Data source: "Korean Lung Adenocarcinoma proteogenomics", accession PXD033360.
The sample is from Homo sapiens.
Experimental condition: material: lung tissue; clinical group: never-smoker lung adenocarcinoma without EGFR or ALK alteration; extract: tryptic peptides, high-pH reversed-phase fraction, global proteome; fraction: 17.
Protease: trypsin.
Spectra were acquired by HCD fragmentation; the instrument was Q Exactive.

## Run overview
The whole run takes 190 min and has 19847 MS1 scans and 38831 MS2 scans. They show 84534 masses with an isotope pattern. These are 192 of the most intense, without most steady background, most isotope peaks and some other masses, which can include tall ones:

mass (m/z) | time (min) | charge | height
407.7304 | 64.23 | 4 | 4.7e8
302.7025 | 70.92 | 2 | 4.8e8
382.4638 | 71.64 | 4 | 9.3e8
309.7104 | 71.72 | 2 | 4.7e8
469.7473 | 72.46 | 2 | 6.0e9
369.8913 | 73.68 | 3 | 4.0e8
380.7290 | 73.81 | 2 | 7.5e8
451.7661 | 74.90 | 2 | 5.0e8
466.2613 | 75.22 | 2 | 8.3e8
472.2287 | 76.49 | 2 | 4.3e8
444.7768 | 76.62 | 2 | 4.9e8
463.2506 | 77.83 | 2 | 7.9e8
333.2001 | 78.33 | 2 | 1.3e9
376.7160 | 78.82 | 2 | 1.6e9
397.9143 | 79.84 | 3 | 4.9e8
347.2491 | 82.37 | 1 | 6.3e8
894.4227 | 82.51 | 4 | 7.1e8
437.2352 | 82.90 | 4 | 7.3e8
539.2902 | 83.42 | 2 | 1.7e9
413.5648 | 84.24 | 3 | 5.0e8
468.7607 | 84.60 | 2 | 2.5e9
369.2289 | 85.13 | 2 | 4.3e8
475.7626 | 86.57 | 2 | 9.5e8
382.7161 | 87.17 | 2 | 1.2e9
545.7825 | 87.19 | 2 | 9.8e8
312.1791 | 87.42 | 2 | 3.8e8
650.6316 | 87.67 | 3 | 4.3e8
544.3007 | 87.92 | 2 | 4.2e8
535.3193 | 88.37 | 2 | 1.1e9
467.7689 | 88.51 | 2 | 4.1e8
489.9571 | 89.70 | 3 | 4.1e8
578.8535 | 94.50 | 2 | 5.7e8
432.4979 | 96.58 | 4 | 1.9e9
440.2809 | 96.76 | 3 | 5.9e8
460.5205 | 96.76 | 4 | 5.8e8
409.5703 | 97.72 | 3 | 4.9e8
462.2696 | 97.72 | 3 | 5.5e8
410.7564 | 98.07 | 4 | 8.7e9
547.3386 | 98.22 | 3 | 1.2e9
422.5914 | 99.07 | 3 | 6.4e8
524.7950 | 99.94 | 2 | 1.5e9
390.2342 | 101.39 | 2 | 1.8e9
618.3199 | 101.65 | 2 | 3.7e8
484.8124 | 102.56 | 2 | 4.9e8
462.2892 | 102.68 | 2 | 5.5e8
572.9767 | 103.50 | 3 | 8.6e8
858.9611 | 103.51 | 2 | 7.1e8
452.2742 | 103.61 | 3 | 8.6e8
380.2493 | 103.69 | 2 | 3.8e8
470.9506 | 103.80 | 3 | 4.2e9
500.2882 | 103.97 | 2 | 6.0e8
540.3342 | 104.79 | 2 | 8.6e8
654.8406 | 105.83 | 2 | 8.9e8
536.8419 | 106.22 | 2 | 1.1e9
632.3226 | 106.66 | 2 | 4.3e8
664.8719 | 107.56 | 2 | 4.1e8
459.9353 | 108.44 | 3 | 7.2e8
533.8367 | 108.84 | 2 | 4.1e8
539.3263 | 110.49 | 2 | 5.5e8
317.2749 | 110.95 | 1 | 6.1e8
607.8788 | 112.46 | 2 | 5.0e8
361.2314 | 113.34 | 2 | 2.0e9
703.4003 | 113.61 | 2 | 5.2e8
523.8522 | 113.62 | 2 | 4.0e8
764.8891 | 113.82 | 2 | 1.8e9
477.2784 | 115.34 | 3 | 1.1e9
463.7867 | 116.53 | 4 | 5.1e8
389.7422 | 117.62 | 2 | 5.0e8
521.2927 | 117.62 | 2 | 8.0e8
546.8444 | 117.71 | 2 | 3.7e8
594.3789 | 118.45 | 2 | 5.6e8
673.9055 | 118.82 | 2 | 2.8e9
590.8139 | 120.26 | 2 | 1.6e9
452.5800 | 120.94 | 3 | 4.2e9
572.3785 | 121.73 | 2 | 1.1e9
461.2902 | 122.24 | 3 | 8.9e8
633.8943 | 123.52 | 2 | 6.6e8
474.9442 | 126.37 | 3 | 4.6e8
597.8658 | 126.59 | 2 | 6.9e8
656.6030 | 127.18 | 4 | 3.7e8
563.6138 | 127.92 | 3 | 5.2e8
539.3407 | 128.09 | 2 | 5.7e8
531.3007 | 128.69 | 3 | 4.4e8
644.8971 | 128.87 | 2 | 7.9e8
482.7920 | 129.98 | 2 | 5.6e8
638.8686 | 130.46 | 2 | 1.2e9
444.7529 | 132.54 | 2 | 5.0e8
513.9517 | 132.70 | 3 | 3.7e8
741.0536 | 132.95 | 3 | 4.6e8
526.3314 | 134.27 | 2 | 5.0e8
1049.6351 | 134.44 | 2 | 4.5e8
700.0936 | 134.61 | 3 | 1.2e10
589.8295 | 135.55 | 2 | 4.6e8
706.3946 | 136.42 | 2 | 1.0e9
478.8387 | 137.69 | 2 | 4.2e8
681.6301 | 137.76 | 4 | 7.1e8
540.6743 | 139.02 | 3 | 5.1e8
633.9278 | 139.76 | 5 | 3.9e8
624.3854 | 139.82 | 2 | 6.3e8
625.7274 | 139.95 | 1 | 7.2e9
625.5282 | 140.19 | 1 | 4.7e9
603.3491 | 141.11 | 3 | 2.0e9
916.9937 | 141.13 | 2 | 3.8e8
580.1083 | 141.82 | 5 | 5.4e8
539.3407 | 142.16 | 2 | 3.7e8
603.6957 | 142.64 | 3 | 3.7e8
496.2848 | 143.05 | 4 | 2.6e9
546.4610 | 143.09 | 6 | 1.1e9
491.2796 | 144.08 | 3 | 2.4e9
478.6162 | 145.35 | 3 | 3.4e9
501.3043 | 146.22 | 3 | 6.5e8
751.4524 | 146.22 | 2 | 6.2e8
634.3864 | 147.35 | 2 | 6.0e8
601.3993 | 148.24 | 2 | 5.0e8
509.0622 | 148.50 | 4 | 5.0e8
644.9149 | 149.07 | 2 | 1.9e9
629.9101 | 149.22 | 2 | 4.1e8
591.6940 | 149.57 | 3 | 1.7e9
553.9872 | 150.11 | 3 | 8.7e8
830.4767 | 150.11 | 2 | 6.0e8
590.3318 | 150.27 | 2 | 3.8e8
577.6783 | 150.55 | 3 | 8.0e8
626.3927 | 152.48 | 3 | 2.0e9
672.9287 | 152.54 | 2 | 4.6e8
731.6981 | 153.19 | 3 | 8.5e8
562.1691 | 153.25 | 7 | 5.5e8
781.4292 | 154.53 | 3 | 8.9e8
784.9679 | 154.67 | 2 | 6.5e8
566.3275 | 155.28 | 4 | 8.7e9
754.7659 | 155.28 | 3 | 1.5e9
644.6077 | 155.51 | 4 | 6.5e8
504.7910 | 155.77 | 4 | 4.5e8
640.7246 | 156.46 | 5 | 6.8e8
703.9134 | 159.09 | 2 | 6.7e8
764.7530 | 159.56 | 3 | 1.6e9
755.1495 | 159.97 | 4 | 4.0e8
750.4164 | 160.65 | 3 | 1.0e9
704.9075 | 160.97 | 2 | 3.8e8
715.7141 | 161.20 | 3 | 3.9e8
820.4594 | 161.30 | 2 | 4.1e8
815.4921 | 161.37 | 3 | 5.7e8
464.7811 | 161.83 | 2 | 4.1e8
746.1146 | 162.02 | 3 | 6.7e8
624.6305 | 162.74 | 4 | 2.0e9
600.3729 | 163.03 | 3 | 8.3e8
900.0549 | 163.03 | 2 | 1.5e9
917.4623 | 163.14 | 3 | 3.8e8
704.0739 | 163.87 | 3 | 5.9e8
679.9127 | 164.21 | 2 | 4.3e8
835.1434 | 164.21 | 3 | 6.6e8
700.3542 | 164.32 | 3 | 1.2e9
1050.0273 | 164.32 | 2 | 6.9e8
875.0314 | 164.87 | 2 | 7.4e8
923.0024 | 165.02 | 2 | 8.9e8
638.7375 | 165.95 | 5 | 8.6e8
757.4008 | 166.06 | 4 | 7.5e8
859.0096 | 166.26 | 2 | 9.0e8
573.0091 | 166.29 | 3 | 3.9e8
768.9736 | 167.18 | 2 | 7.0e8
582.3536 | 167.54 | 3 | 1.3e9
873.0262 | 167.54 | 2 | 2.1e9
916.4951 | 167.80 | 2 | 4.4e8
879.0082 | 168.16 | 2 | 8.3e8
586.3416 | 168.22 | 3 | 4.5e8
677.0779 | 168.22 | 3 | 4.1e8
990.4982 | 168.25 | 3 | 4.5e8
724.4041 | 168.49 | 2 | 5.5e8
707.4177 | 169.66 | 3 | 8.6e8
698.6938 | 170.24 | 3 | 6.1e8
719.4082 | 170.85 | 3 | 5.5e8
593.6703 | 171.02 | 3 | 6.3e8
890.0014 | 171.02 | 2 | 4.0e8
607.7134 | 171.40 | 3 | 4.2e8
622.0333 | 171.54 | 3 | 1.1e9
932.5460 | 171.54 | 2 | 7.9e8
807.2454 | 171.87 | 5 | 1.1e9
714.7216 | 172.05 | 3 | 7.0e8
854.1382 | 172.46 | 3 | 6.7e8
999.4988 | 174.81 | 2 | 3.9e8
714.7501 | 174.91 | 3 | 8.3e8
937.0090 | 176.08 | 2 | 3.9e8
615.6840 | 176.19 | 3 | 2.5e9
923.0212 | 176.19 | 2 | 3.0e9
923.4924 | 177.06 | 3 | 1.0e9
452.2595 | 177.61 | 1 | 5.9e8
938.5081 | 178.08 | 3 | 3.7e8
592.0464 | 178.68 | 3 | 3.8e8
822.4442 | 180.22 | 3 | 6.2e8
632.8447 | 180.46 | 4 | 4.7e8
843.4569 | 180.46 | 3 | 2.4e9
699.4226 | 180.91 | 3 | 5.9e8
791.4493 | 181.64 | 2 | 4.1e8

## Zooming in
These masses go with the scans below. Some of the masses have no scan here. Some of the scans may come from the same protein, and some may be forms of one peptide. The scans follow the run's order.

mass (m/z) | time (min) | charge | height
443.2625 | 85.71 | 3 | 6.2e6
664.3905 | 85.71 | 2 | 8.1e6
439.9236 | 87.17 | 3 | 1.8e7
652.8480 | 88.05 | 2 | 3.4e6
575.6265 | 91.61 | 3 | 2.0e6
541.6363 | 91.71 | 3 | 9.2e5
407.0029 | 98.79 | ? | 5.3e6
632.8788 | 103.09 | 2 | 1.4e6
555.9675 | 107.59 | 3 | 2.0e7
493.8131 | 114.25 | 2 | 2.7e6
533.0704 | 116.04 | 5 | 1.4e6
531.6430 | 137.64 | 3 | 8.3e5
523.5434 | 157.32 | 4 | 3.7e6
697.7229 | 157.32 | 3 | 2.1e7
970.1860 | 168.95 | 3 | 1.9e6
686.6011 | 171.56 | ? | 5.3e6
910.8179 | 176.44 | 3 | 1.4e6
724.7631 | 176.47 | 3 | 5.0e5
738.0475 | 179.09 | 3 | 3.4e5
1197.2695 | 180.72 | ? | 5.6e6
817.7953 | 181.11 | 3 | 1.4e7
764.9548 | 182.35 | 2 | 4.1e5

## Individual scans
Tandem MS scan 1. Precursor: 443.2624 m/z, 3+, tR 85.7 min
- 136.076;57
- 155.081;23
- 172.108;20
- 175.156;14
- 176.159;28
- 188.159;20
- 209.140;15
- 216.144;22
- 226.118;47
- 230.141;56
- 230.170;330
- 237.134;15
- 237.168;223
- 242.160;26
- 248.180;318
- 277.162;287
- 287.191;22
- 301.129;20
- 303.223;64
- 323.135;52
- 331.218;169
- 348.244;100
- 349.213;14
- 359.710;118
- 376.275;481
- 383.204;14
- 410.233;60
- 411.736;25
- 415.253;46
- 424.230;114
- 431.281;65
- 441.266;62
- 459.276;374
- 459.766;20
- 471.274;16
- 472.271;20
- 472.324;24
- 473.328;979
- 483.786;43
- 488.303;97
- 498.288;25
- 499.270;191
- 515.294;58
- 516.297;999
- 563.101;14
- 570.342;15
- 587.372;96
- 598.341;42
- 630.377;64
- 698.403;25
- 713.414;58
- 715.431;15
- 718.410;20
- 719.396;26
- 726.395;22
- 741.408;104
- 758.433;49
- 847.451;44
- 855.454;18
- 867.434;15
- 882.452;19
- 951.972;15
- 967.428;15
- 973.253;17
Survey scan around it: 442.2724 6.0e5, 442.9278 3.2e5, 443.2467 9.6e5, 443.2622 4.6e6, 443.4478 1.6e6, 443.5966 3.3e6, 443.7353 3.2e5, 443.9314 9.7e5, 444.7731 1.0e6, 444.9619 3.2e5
Proposed sequence: (tmt)-TQGPQNPK(tmt)
Assignment confidence: 99%
From: Acyl-coenzyme A thioesterase 9, mitochondrial (ACOT9, Q9Y305)
Assigned peaks:
internal-GP	155.081
internal-PQ	226.118
tag ion	230.170
y2 2+	237.168
a1	303.223
b1	331.218
y1	376.275
a2	431.281
b2-H2O	441.266
b2	459.276
y2	473.328
a3	488.303
b3-H2O	498.288
b3-NH3	499.270
b3	516.297
y3-NH3	570.342
y3	587.372
y4-NH3	698.403
a5	713.414
y4	715.431
b5	741.408
b6	855.454

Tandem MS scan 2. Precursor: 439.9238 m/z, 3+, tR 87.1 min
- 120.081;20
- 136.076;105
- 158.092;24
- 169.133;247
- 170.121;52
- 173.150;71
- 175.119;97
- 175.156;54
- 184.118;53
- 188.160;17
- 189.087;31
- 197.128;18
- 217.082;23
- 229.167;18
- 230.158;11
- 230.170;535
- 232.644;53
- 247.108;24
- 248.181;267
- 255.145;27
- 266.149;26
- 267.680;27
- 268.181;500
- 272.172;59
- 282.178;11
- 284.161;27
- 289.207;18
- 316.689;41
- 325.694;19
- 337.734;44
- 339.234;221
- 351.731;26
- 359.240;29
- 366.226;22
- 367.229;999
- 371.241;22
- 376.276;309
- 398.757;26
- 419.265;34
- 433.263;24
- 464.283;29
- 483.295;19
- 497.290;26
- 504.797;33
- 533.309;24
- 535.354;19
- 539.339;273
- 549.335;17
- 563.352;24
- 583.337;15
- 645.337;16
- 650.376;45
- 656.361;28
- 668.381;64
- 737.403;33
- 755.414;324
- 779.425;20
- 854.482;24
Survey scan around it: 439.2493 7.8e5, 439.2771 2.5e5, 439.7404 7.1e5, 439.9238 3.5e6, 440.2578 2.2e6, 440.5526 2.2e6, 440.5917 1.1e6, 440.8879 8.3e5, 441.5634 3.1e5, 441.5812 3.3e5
Proposed sequence: (tmt)-HPVSEYK(tmt)
Assignment confidence: 99%
From: Procollagen galactosyltransferase 1 (COLGALT1, Q8NBJ5)
Assigned peaks:
immonium Y	136.076
internal-PV-CO	169.133
b1 2+	184.118
internal-SE-CO	189.087
internal-PV	197.128
internal-SE	217.082
tag ion	230.170
b2 2+	232.644
internal-PVS-H2O	266.149
b3 2+	282.178
internal-PVS	284.161
b4-H2O 2+	316.689
b4 2+	325.694
a1	339.234
b1	367.229
y1	376.276
b2	464.283
a3	535.354
y2	539.339
b3	563.352
b4	650.376
y3	668.381
y4-H2O	737.403
y4	755.414
b5	779.425
y5	854.482

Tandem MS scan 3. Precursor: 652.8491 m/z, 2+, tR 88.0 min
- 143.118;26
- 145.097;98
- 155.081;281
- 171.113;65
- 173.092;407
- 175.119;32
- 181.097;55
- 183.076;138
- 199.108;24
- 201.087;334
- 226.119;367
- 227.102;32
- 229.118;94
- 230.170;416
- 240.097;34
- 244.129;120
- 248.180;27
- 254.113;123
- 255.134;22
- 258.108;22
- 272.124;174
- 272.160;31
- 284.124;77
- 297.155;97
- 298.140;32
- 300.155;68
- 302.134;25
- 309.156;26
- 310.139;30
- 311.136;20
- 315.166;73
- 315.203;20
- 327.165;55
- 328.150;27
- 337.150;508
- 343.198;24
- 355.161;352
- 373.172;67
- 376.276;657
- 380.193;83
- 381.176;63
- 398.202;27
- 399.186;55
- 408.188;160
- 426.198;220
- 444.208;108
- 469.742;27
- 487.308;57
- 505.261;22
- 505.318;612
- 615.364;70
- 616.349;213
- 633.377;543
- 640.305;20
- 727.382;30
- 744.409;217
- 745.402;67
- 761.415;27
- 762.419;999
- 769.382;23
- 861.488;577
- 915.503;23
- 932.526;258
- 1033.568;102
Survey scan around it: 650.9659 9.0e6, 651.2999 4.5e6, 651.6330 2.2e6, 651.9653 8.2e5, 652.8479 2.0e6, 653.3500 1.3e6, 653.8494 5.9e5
Proposed sequence: EAATAVEQEK(tmt)
Assignment confidence: 99%
From: BAG family molecular chaperone regulator 2 (BAG2, O95816)
Assigned peaks:
internal-AV-CO	143.118
internal-AV	171.113
a2	173.092
b2-H2O	183.076
b2	201.087
internal-VE	229.118
tag ion	230.170
internal-EQ-H2O	240.097
a3	244.129
b3-H2O	254.113
internal-EQ	258.108
b3	272.124
internal-TAV	272.160
internal-AVE	300.155
internal-AATA	315.166
internal-ATAV	343.198
b4-H2O	355.161
b4	373.172
y1	376.276
b5-H2O	426.198
b5	444.208
y2-H2O	487.308
y2	505.318
y3-H2O	615.364
y3-NH3	616.349
y3	633.377
y4-H2O	744.409
y4	762.419
y5	861.488
y6-NH3	915.503
y6	932.526
y7	1033.568

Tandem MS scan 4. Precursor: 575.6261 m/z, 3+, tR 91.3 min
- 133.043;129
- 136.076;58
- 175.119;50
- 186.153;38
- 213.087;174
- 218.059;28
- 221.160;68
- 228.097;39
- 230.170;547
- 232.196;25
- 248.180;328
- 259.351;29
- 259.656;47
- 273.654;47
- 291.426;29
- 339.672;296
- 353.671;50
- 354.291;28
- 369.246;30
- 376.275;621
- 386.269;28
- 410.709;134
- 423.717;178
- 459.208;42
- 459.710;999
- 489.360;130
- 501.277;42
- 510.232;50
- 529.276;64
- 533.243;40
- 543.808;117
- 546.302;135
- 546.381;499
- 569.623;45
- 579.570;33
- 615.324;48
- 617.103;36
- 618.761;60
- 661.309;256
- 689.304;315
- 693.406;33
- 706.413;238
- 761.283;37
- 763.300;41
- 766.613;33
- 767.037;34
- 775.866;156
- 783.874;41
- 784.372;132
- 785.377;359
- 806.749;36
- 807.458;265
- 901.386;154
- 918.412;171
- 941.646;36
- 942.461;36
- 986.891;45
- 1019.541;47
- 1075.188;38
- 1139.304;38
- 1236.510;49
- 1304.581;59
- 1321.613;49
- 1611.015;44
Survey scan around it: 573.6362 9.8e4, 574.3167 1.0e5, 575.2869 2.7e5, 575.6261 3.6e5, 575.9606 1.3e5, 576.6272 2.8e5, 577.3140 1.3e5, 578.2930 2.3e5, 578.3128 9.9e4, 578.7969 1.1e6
Proposed sequence: (tmt)-RC(cam)C(cam)PDTC(cam)GIK(tmt)
Assignment confidence: 99%
From: Antileukoproteinase (SLPI, P03973)
Assigned peaks:
immonium C(cam)	133.043
internal-PD	213.087
internal-C(cam)G	218.059
tag ion	230.170
b2 2+	273.654
b3 2+	353.671
y1	376.275
b1	386.269
b5 2+	459.710
y2	489.360
b6 2+	510.232
b2-NH3	529.276
b2	546.302
y3	546.381
precursor-H2O 3+	569.623
b8 2+	618.761
b3-NH3	689.304
y4	706.413
b4-H2O	785.377
y5	807.458
b5-NH3	901.386
b5	918.412
y7	1019.541
b8	1236.510

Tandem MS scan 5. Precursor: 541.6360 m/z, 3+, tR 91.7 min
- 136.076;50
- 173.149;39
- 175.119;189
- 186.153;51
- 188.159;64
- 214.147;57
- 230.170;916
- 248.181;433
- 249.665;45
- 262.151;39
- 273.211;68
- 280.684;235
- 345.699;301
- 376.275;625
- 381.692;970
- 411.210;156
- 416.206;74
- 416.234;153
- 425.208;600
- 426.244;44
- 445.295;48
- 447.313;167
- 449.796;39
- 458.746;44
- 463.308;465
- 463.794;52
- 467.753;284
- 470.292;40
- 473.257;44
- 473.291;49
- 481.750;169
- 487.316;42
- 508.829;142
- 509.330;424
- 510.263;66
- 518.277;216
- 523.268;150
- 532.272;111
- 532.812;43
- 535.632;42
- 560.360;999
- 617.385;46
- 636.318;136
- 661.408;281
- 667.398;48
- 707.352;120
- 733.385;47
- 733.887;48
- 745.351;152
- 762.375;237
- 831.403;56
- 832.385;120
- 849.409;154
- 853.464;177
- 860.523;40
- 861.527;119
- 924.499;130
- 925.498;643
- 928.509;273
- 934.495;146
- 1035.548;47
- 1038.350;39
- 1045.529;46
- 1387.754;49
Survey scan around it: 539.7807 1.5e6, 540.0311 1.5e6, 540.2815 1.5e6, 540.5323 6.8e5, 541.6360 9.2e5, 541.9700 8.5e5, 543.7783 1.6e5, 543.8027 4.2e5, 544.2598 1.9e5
Proposed sequence: (tmt)-RTC(cam)DSITPSK(tmt)
Assignment confidence: 99%
From: Nucleolar protein 8 (NOL8, Q76FK4)
Assigned peaks:
tag ion	230.170
y3 2+	280.684
y1	376.275
b4 2+	381.692
b5-H2O 2+	416.206
b5 2+	425.208
y2-H2O	445.295
y2	463.308
b2-NH3	470.292
b6 2+	481.750
b2	487.316
b7-H2O 2+	523.268
b7 2+	532.272
precursor-H2O 3+	535.632
y3	560.360
y4	661.408
b4-NH3	745.351
b4	762.375
b5-H2O	831.403
b5-NH3	832.385
b5	849.409
y6	861.527
b7-H2O	1045.529

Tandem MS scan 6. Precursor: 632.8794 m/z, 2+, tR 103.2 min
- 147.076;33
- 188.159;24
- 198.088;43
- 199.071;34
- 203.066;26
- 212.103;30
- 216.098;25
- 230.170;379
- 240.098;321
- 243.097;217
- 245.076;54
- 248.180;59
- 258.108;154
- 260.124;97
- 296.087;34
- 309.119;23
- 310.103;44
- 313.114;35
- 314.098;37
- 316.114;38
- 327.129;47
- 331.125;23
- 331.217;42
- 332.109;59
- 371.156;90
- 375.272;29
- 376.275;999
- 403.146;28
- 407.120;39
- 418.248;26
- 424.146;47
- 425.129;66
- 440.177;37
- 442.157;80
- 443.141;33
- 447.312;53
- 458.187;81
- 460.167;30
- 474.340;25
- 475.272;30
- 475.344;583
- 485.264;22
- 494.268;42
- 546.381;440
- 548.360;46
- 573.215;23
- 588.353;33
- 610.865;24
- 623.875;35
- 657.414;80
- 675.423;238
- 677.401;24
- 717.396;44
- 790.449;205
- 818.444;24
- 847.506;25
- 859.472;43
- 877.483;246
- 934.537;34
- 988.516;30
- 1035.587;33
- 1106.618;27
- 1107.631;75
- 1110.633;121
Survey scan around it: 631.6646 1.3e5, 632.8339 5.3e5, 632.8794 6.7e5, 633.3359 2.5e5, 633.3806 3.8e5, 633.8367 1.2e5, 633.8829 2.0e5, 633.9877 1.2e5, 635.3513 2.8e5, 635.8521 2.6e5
Proposed sequence: (tmt)-TSGLETAK(tmt)
Assignment confidence: 99%
From: Nucleolar protein 8 (NOL8, Q76FK4)
Assigned peaks:
tag ion	230.170
b1	331.217
y1	376.275
b2	418.248
y2	447.312
b3	475.272
y3	548.360
b4	588.353
precursor-H2O 2+	623.875
y4	677.401
b5	717.396
a6	790.449
b6	818.444
y6	847.506
y7	934.537

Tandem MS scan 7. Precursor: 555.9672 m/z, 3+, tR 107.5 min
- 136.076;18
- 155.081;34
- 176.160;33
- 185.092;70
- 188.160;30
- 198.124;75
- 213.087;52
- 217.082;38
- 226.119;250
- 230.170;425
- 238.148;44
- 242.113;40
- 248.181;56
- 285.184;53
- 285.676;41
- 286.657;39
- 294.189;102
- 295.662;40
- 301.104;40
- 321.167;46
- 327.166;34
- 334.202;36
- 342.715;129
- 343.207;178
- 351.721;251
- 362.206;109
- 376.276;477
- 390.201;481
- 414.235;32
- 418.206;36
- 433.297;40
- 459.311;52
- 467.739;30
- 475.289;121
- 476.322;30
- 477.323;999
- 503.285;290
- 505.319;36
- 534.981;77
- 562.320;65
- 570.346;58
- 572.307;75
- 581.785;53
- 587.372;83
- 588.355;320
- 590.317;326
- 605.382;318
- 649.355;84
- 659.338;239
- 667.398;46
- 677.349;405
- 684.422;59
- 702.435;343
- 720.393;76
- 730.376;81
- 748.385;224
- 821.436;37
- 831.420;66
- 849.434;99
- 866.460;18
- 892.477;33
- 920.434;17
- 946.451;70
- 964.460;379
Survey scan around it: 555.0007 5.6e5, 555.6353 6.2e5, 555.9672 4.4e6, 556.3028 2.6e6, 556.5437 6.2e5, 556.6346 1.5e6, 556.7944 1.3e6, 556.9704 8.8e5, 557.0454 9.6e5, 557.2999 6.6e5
Proposed sequence: (tmt)-C(cam)LSSATDPQTK(tmt)
Assignment confidence: 99%
From: Protein transport protein Sec31A (SEC31A, O94979)
Assigned peaks:
internal-DP-CO	185.092
internal-PQ-CO	198.124
internal-DP	213.087
internal-TD	217.082
internal-PQ	226.119
tag ion	230.170
y3-H2O 2+	294.189
internal-PQT	327.166
y4-H2O 2+	342.715
y4-NH3 2+	343.207
y4 2+	351.721
a1	362.206
y1	376.276
b1	390.201
y2-H2O	459.311
a2	475.289
y2	477.323
b2	503.285
a3	562.320
b3-H2O	572.307
y3-H2O	587.372
y3-NH3	588.355
b3	590.317
y3	605.382
a4	649.355
b4-H2O	659.338
b4	677.349
y4-H2O	684.422
y4	702.435
a5	720.393
b5-H2O	730.376
b5	748.385
a6	821.436
b6-H2O	831.420
b6	849.434
b7-H2O	946.451
b7	964.460

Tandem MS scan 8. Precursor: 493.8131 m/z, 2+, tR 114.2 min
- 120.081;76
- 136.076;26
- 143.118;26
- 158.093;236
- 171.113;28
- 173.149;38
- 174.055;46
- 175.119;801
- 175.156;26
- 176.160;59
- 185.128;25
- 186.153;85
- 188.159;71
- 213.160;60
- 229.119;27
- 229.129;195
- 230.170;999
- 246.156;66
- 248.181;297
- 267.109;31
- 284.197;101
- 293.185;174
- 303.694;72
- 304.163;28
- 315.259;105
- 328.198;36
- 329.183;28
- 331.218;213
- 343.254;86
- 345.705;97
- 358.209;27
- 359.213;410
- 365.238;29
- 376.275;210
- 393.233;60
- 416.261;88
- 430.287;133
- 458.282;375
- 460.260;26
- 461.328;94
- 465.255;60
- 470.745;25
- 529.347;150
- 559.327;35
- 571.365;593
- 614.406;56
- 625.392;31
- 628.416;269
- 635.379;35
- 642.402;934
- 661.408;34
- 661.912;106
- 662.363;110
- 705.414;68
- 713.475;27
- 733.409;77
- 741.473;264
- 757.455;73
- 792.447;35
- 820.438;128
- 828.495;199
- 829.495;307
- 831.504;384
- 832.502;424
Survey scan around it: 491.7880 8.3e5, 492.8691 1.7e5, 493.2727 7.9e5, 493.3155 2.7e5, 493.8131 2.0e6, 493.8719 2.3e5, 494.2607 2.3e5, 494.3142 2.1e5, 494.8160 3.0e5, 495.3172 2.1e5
Proposed sequence: (tmt)-EVLAVAR
Assignment confidence: 99%
From: Matrix remodeling-associated protein 8 (MXRA8, Q9BRK3) (or a close relative)
Assigned peaks:
internal-AV-CO	143.118
y1-NH3	158.093
internal-AV	171.113
y1	175.119
internal-LA	185.128
internal-VL	213.160
y2-NH3	229.129
tag ion	230.170
y2	246.156
internal-VLA	284.197
y3-NH3	328.198
a1	331.218
b1	359.213
y4	416.261
a2	430.287
b2	458.282
y5	529.347
b3	571.365
a4	614.406
y6	628.416
b4	642.402
a5	713.475
b5	741.473

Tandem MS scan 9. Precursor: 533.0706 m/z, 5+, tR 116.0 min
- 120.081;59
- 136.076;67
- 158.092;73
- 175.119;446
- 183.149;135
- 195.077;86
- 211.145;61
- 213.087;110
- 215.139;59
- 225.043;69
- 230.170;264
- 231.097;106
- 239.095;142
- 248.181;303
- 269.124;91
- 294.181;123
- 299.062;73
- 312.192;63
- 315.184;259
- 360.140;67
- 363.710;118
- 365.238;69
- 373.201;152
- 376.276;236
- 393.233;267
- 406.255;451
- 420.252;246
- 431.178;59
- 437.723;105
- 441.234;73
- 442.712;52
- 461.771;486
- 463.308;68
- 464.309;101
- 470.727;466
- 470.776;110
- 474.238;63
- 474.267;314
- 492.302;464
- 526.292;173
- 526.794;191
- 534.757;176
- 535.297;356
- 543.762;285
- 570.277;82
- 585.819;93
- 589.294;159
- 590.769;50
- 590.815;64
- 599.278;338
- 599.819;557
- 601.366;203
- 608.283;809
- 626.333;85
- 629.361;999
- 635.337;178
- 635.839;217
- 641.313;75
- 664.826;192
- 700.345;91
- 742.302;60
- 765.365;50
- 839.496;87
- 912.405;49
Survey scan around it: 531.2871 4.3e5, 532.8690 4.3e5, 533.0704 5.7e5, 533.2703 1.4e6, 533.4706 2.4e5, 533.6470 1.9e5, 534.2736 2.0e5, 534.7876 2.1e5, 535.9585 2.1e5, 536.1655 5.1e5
Proposed sequence: (tmt)-YVHPLTEEAIEEM(ox)ERDGLER
Assignment confidence: 90%
From: Ferrochelatase, mitochondrial (FECH, P22830)
Assigned peaks:
immonium Y	136.076
y1-NH3	158.092
y1	175.119
internal-PL-CO	183.149
internal-PL	211.145
internal-TE-H2O	213.087
internal-LT	215.139
tag ion	230.170
internal-TE	231.097
internal-PLT-H2O	294.181
internal-PLT	312.192
b3 2+	315.184
internal-TEE	360.140
b4 2+	363.710
a1	365.238
y6 2+	373.201
b1	393.233
b5 2+	420.252
internal-TEEA	431.178
y7 2+	437.723
internal-PLTE	441.234
b6-H2O 2+	461.771
a2	464.309
b6 2+	470.776
y4	474.267
b2	492.302
b7-H2O 2+	526.292
b7-H2O 2+ isotope	526.794
b7 2+	535.297
internal-PLTEE	570.277
y5	589.294
b8-H2O 2+	590.815
b8 2+	599.819
a3	601.366
b9-H2O 2+	626.333
b3	629.361
b9 2+	635.337
b9 2+ isotope	635.839
internal-PLTEEA	641.313
b5	839.496

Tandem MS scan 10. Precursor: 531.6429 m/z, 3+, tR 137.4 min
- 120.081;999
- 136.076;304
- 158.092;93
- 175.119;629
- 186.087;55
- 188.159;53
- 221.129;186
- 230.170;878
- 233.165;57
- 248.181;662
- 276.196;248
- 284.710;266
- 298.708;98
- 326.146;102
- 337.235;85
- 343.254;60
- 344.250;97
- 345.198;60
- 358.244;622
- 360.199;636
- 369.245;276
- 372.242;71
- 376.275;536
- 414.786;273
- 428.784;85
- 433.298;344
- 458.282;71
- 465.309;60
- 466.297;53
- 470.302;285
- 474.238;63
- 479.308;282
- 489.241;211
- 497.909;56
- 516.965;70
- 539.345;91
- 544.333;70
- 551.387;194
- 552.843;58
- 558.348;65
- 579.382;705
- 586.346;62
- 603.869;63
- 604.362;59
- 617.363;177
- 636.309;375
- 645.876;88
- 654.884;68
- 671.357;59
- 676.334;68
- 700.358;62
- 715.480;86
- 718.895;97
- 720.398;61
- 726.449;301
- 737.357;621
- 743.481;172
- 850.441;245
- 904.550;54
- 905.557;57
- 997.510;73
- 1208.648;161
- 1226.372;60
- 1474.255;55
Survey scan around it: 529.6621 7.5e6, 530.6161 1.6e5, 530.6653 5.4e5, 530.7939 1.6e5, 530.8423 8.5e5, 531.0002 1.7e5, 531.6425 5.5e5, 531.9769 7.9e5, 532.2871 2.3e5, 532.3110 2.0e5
Proposed sequence: (tmt)-RPIFITFEGQR
Assignment confidence: 99%
From: Single Ig IL-1-related receptor (SIGIRR, Q6IA17)
Assigned peaks:
immonium F	120.081
y1-NH3	158.092
y1	175.119
internal-GQ	186.087
tag ion	230.170
b3 2+	298.708
y3	360.199
b4 2+	372.242
b5 2+	428.784
b2-H2O	465.309
b2-NH3	466.297
b6-H2O 2+	470.302
b6 2+	479.308
y4	489.241
b7-NH3 2+	544.333
b7 2+	552.843
b3-NH3	579.382
b8 2+	617.363
y5	636.309
b9 2+	645.876
a4	715.480
b4-NH3	726.449
y6	737.357
b4	743.481
y7	850.441
y8	997.510

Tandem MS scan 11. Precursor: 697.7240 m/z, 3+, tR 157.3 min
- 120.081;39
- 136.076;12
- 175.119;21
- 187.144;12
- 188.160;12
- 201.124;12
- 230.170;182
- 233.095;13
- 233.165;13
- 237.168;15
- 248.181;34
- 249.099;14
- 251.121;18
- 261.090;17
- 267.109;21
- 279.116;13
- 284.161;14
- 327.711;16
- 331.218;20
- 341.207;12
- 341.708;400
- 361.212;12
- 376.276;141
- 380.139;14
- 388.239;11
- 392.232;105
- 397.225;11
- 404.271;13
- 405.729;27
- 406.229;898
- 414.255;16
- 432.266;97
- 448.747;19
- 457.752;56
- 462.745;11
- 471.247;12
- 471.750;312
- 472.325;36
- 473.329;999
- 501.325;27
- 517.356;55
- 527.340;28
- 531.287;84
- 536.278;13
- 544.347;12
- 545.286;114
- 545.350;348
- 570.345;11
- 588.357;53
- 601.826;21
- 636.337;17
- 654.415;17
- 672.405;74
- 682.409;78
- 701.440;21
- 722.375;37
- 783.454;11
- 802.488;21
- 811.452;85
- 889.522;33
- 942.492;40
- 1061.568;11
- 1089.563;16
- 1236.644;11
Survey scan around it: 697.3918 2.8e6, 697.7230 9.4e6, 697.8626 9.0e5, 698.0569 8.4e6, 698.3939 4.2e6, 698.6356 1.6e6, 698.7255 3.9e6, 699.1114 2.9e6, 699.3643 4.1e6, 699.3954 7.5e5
Proposed sequence: (tmt)-TTIHEMFLSTLDPK(tmt)
Assignment confidence: 99%
From: Acyl-coenzyme A thioesterase 9, mitochondrial (ACOT9, Q9Y305)
Assigned peaks:
immonium F	120.081
internal-LS	201.124
tag ion	230.170
internal-EM-CO	233.095
y2 2+	237.168
internal-HE-H2O	249.099
internal-MF-CO	251.121
internal-EM	261.090
internal-HE	267.109
internal-MF	279.116
b1	331.218
b4 2+	341.708
y1	376.276
b5-H2O 2+	397.225
a2	404.271
b5 2+	406.229
b2-H2O	414.255
b2	432.266
b6-H2O 2+	462.745
b6 2+	471.750
y2	473.329
a3	517.356
b3-H2O	527.340
b7-H2O 2+	536.278
b7 2+	545.286
b3	545.350
y3-H2O	570.345
y3	588.357
b8 2+	601.826
b9-H2O 2+	636.337
a4	654.415
b4	682.409
y4	701.440
a5	783.454
y5	802.488
b5	811.452
y6	889.522
b6	942.492
a7	1061.568
b7	1089.563

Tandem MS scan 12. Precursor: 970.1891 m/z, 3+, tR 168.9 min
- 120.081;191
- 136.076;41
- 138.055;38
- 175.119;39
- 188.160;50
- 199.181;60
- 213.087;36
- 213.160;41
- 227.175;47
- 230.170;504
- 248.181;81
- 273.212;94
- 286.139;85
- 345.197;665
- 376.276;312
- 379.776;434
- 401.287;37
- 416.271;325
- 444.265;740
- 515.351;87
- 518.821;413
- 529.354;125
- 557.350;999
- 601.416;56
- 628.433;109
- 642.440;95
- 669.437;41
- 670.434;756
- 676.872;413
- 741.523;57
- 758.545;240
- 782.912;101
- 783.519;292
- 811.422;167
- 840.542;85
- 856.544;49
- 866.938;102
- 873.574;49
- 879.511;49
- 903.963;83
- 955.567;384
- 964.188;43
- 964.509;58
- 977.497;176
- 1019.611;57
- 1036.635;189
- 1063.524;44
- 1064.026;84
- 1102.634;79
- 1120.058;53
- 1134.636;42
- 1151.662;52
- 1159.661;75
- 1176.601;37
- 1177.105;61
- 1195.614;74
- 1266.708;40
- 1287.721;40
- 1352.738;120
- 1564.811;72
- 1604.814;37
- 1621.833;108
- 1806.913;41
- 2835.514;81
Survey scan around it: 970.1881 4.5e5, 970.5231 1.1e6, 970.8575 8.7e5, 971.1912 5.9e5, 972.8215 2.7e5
Proposed sequence: (tmt)-DVIILGDFGQGPDSNDYDILRK(tmt)
Assignment confidence: 99%
From: Endonuclease/exonuclease/phosphatase family domain-containing protein 1 (EEPD1, Q7L9B9)
Assigned peaks:
immonium F	120.081
immonium Y	136.076
internal-II-CO	199.181
internal-PD	213.087
internal-VI	213.160
internal-II	227.175
tag ion	230.170
internal-LGD	286.139
b1	345.197
y1	376.276
y4 2+	379.776
a2	416.271
b2	444.265
y2-NH3	515.351
y6 2+	518.821
a3	529.354
b3	557.350
y3-NH3	628.433
a4	642.440
b4	670.434
y9 2+	676.872
y4-NH3	741.523
y4	758.545
y11 2+	782.912
b5	783.519
y12 2+	811.422
b6	840.542
y5-NH3	856.544
y13-NH3 2+	866.938
y5	873.574
y14 2+	903.963
b7	955.567
precursor-H2O 3+	964.188
precursor-NH3 3+	964.509
y15 2+	977.497
y6-NH3	1019.611
y6	1036.635
y17 2+	1063.524
y17 2+ isotope	1064.026
b8	1102.634
y18 2+	1120.058
y7-NH3	1134.636
y7	1151.662
b9	1159.661
y19 2+	1176.601
y19 2+ isotope	1177.105
b10	1287.721
y9	1352.738
y11	1564.811
y12-NH3	1604.814
y12	1621.833
y14	1806.913

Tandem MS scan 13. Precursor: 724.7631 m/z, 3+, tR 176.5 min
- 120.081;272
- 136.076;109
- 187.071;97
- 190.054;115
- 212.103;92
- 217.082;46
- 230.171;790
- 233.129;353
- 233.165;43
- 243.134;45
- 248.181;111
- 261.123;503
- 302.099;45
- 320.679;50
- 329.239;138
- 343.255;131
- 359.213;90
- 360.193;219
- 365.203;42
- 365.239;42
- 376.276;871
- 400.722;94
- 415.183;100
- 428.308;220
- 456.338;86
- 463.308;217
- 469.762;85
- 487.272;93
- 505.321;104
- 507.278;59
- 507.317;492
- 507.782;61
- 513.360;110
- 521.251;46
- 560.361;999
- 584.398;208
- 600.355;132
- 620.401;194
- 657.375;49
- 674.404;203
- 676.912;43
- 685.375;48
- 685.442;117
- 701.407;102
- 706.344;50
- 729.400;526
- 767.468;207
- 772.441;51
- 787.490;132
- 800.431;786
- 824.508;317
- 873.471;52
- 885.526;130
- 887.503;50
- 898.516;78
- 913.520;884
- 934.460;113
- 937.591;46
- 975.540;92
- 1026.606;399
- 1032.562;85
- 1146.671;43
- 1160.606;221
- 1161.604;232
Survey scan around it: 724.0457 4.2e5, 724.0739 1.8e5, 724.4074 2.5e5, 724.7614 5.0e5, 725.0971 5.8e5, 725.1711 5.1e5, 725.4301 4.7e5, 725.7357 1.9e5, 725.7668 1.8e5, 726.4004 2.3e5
Proposed sequence: (tmt)-EQLQ(deam)ALIPYVLNPSK(tmt)
Assignment confidence: 99%
From: Atlastin-3 (ATL3, Q6DD88)
Assigned peaks:
immonium Y	136.076
internal-NP	212.103
tag ion	230.171
internal-PY-CO	233.129
internal-LQ(deam)	243.134
internal-PY	261.123
b1	359.213
internal-PYV	360.193
y1	376.276
y2	463.308
b2	487.272
y3	560.361
b3	600.355
y4-NH3	657.375
y4	674.404
a4	701.407
b4	729.400
a5	772.441
y5	787.490
b5	800.431
a6	885.526
b6	913.520
b7	1026.606
y8	1146.671

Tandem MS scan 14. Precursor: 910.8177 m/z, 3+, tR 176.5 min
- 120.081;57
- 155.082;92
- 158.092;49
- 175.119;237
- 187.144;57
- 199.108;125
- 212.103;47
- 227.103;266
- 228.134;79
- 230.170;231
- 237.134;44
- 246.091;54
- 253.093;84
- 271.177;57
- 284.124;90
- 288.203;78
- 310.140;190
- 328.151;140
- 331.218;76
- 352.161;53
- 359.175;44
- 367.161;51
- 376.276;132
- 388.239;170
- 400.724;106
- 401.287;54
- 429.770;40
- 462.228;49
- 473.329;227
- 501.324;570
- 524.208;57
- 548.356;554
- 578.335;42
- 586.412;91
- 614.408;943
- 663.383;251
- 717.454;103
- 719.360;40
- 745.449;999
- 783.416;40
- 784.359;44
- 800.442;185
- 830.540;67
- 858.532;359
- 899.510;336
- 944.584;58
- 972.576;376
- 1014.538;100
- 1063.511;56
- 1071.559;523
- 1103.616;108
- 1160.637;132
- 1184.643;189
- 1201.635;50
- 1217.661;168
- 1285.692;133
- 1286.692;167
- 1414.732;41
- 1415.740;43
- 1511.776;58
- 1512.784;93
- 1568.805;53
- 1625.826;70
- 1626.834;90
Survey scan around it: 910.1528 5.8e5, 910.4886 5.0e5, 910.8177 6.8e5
Proposed sequence: (tmt)-TGILMLNMGGPETLGDVHDFLLR via the M+2 peak
Assignment confidence: 99%
From: Ferrochelatase, mitochondrial (FECH, P22830)
Assigned peaks:
immonium F	120.081
internal-GP	155.082
y1-NH3	158.092
y1	175.119
internal-PE-CO	199.108
internal-GGP	212.103
internal-PE	227.103
internal-LN	228.134
tag ion	230.170
internal-VH	237.134
internal-NM	246.091
internal-HD	253.093
y2-NH3	271.177
internal-GPE	284.124
y2	288.203
internal-PET-H2O	310.140
internal-PET	328.151
b1	331.218
internal-DVH	352.161
internal-MLN	359.175
b2	388.239
y6 2+	400.724
y3	401.287
a3	473.329
b3	501.324
y4	548.356
a4	586.412
b4	614.408
y5	663.383
a5	717.454
b5	745.449
y6-NH3	783.416
y6	800.442
a6	830.540
b6	858.532
y7	899.510
a7	944.584
b7	972.576
y8	1014.538
y9	1071.559
b8	1103.616
b9	1160.637
y10	1184.643
b10	1217.661
y11	1285.692
y11 isotope	1286.692
y12	1414.732
y12 isotope	1415.740
y13	1511.776
y13 isotope	1512.784
y14	1568.805
y15	1625.826
y15 isotope	1626.834

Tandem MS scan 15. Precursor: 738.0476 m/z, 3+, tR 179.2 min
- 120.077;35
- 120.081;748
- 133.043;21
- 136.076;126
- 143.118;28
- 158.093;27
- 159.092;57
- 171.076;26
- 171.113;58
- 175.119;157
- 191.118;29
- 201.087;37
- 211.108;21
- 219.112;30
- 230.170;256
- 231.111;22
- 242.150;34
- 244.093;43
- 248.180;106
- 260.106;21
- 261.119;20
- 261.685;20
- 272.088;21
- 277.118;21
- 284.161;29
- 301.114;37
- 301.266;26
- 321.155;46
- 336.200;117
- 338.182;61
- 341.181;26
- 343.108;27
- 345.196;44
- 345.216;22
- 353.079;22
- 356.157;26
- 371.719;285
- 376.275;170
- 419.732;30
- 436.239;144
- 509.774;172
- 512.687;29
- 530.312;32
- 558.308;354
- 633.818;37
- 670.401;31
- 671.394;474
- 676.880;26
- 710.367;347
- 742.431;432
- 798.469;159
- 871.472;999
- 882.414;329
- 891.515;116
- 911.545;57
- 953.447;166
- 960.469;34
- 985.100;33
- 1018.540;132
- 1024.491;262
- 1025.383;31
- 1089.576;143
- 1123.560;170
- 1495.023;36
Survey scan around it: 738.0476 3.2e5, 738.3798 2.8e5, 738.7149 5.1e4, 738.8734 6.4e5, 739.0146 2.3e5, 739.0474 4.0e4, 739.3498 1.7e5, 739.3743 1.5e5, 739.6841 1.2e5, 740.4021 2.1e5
Proposed sequence: (tmt)-DVNLAEFAVAAGDQMLYR
Assignment confidence: 99%
From: Matrix remodeling-associated protein 8 (MXRA8, Q9BRK3)
Assigned peaks:
immonium F	120.081
immonium Y	136.076
internal-AV-CO	143.118
y1-NH3	158.093
internal-AV	171.113
y1	175.119
internal-FA-CO	191.118
internal-AE	201.087
internal-FA	219.112
tag ion	230.170
internal-AVA	242.150
internal-DQ	244.093
internal-QM	260.106
internal-EF	277.118
internal-GDQ	301.114
y2-NH3	321.155
y2	338.182
b1	345.196
a3	530.312
b3	558.308
b4	671.394
y5	710.367
b5	742.431
b6	871.472
y7	882.414
y8	953.447
b7	1018.540
y9	1024.491
b8	1089.576
y10	1123.560

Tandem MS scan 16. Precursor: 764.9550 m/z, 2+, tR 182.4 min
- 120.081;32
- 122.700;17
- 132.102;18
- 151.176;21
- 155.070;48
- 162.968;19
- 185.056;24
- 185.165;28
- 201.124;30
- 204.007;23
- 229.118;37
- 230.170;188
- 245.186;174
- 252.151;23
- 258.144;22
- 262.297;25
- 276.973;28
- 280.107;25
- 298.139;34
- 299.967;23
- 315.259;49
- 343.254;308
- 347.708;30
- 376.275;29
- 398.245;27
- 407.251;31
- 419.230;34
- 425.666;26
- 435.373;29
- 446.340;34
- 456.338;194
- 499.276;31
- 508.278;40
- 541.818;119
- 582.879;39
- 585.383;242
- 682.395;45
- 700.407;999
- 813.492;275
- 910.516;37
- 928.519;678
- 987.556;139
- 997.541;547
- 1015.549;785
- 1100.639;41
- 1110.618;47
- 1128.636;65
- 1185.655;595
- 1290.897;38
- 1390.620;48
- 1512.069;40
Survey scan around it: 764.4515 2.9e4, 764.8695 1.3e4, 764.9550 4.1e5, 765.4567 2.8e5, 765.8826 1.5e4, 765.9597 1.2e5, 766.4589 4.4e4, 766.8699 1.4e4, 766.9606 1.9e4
Proposed sequence: (tmt)-ILEDLDSLGVLI
Assignment confidence: 99%
From: Acyl-coenzyme A thioesterase 9, mitochondrial (ACOT9, Q9Y305)
Assigned peaks:
y1	132.102
internal-SL	201.124
internal-DL	229.118
tag ion	230.170
y2	245.186
internal-SLG	258.144
a1	315.259
b1	343.254
b2	456.338
b3	585.383
b4-H2O	682.395
b4	700.407
b5	813.492
b6-H2O	910.516
b6	928.519
a7	987.556
b7-H2O	997.541
b7	1015.549
a8	1100.639
b8-H2O	1110.618
b8	1128.636
b9	1185.655

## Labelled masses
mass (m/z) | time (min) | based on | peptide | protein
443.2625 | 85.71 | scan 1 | (tmt)-TQGPQNPK(tmt) | ACOT9
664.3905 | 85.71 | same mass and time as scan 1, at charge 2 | (tmt)-TQGPQNPK(tmt) | ACOT9
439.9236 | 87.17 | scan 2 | (tmt)-HPVSEYK(tmt) | COLGALT1
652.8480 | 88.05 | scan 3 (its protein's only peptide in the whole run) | EAATAVEQEK(tmt) | BAG2 (rests on one peptide)
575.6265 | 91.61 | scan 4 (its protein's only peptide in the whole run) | (tmt)-RC(cam)C(cam)PDTC(cam)GIK(tmt) | SLPI (rests on one peptide)
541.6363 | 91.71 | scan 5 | (tmt)-RTC(cam)DSITPSK(tmt) | NOL8
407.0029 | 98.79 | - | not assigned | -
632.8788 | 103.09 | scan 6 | (tmt)-TSGLETAK(tmt) | NOL8
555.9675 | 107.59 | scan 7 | (tmt)-C(cam)LSSATDPQTK(tmt) | SEC31A
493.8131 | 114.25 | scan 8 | (tmt)-EVLAVAR | MXRA8 (or a close relative)
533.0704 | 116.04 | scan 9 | (tmt)-YVHPLTEEAIEEM(ox)ERDGLER | FECH
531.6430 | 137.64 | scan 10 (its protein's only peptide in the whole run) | (tmt)-RPIFITFEGQR | SIGIRR (rests on one peptide)
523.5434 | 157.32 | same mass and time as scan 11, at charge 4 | (tmt)-TTIHEMFLSTLDPK(tmt) | ACOT9
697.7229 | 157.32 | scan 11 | (tmt)-TTIHEMFLSTLDPK(tmt) | ACOT9
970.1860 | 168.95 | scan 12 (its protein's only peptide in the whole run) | (tmt)-DVIILGDFGQGPDSNDYDILRK(tmt) | EEPD1 (rests on one peptide)
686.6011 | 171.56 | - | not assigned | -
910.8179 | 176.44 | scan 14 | (tmt)-TGILMLNMGGPETLGDVHDFLLR via the M+2 peak | FECH
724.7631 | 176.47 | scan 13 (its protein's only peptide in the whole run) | (tmt)-EQLQ(deam)ALIPYVLNPSK(tmt) | ATL3 (rests on one peptide)
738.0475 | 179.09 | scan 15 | (tmt)-DVNLAEFAVAAGDQMLYR | MXRA8
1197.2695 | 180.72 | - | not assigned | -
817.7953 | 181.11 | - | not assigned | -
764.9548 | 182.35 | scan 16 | (tmt)-ILEDLDSLGVLI | ACOT9

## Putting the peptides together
- Scans 1, 11 and 16: 3 peptides of Acyl-coenzyme A thioesterase 9, mitochondrial (ACOT9, Q9Y305). These scans cover residues 23-30, 116-127 and 259-272 of its 439 residues.
- Scans 5 and 6: 2 peptides of Nucleolar protein 8 (NOL8, Q76FK4). These scans cover residues 257-266 and 285-292 of its 1167 residues.
- Scans 8 and 15: 2 peptides of Matrix remodeling-associated protein 8 (MXRA8, Q9BRK3). These scans cover residues 172-178 and 384-401 of its 442 residues. 1 of the peptides could also come from a close relative.
- Scans 9 and 14: 2 peptides of Ferrochelatase, mitochondrial (FECH, P22830). These scans cover residues 69-91 and 165-184 of its 423 residues.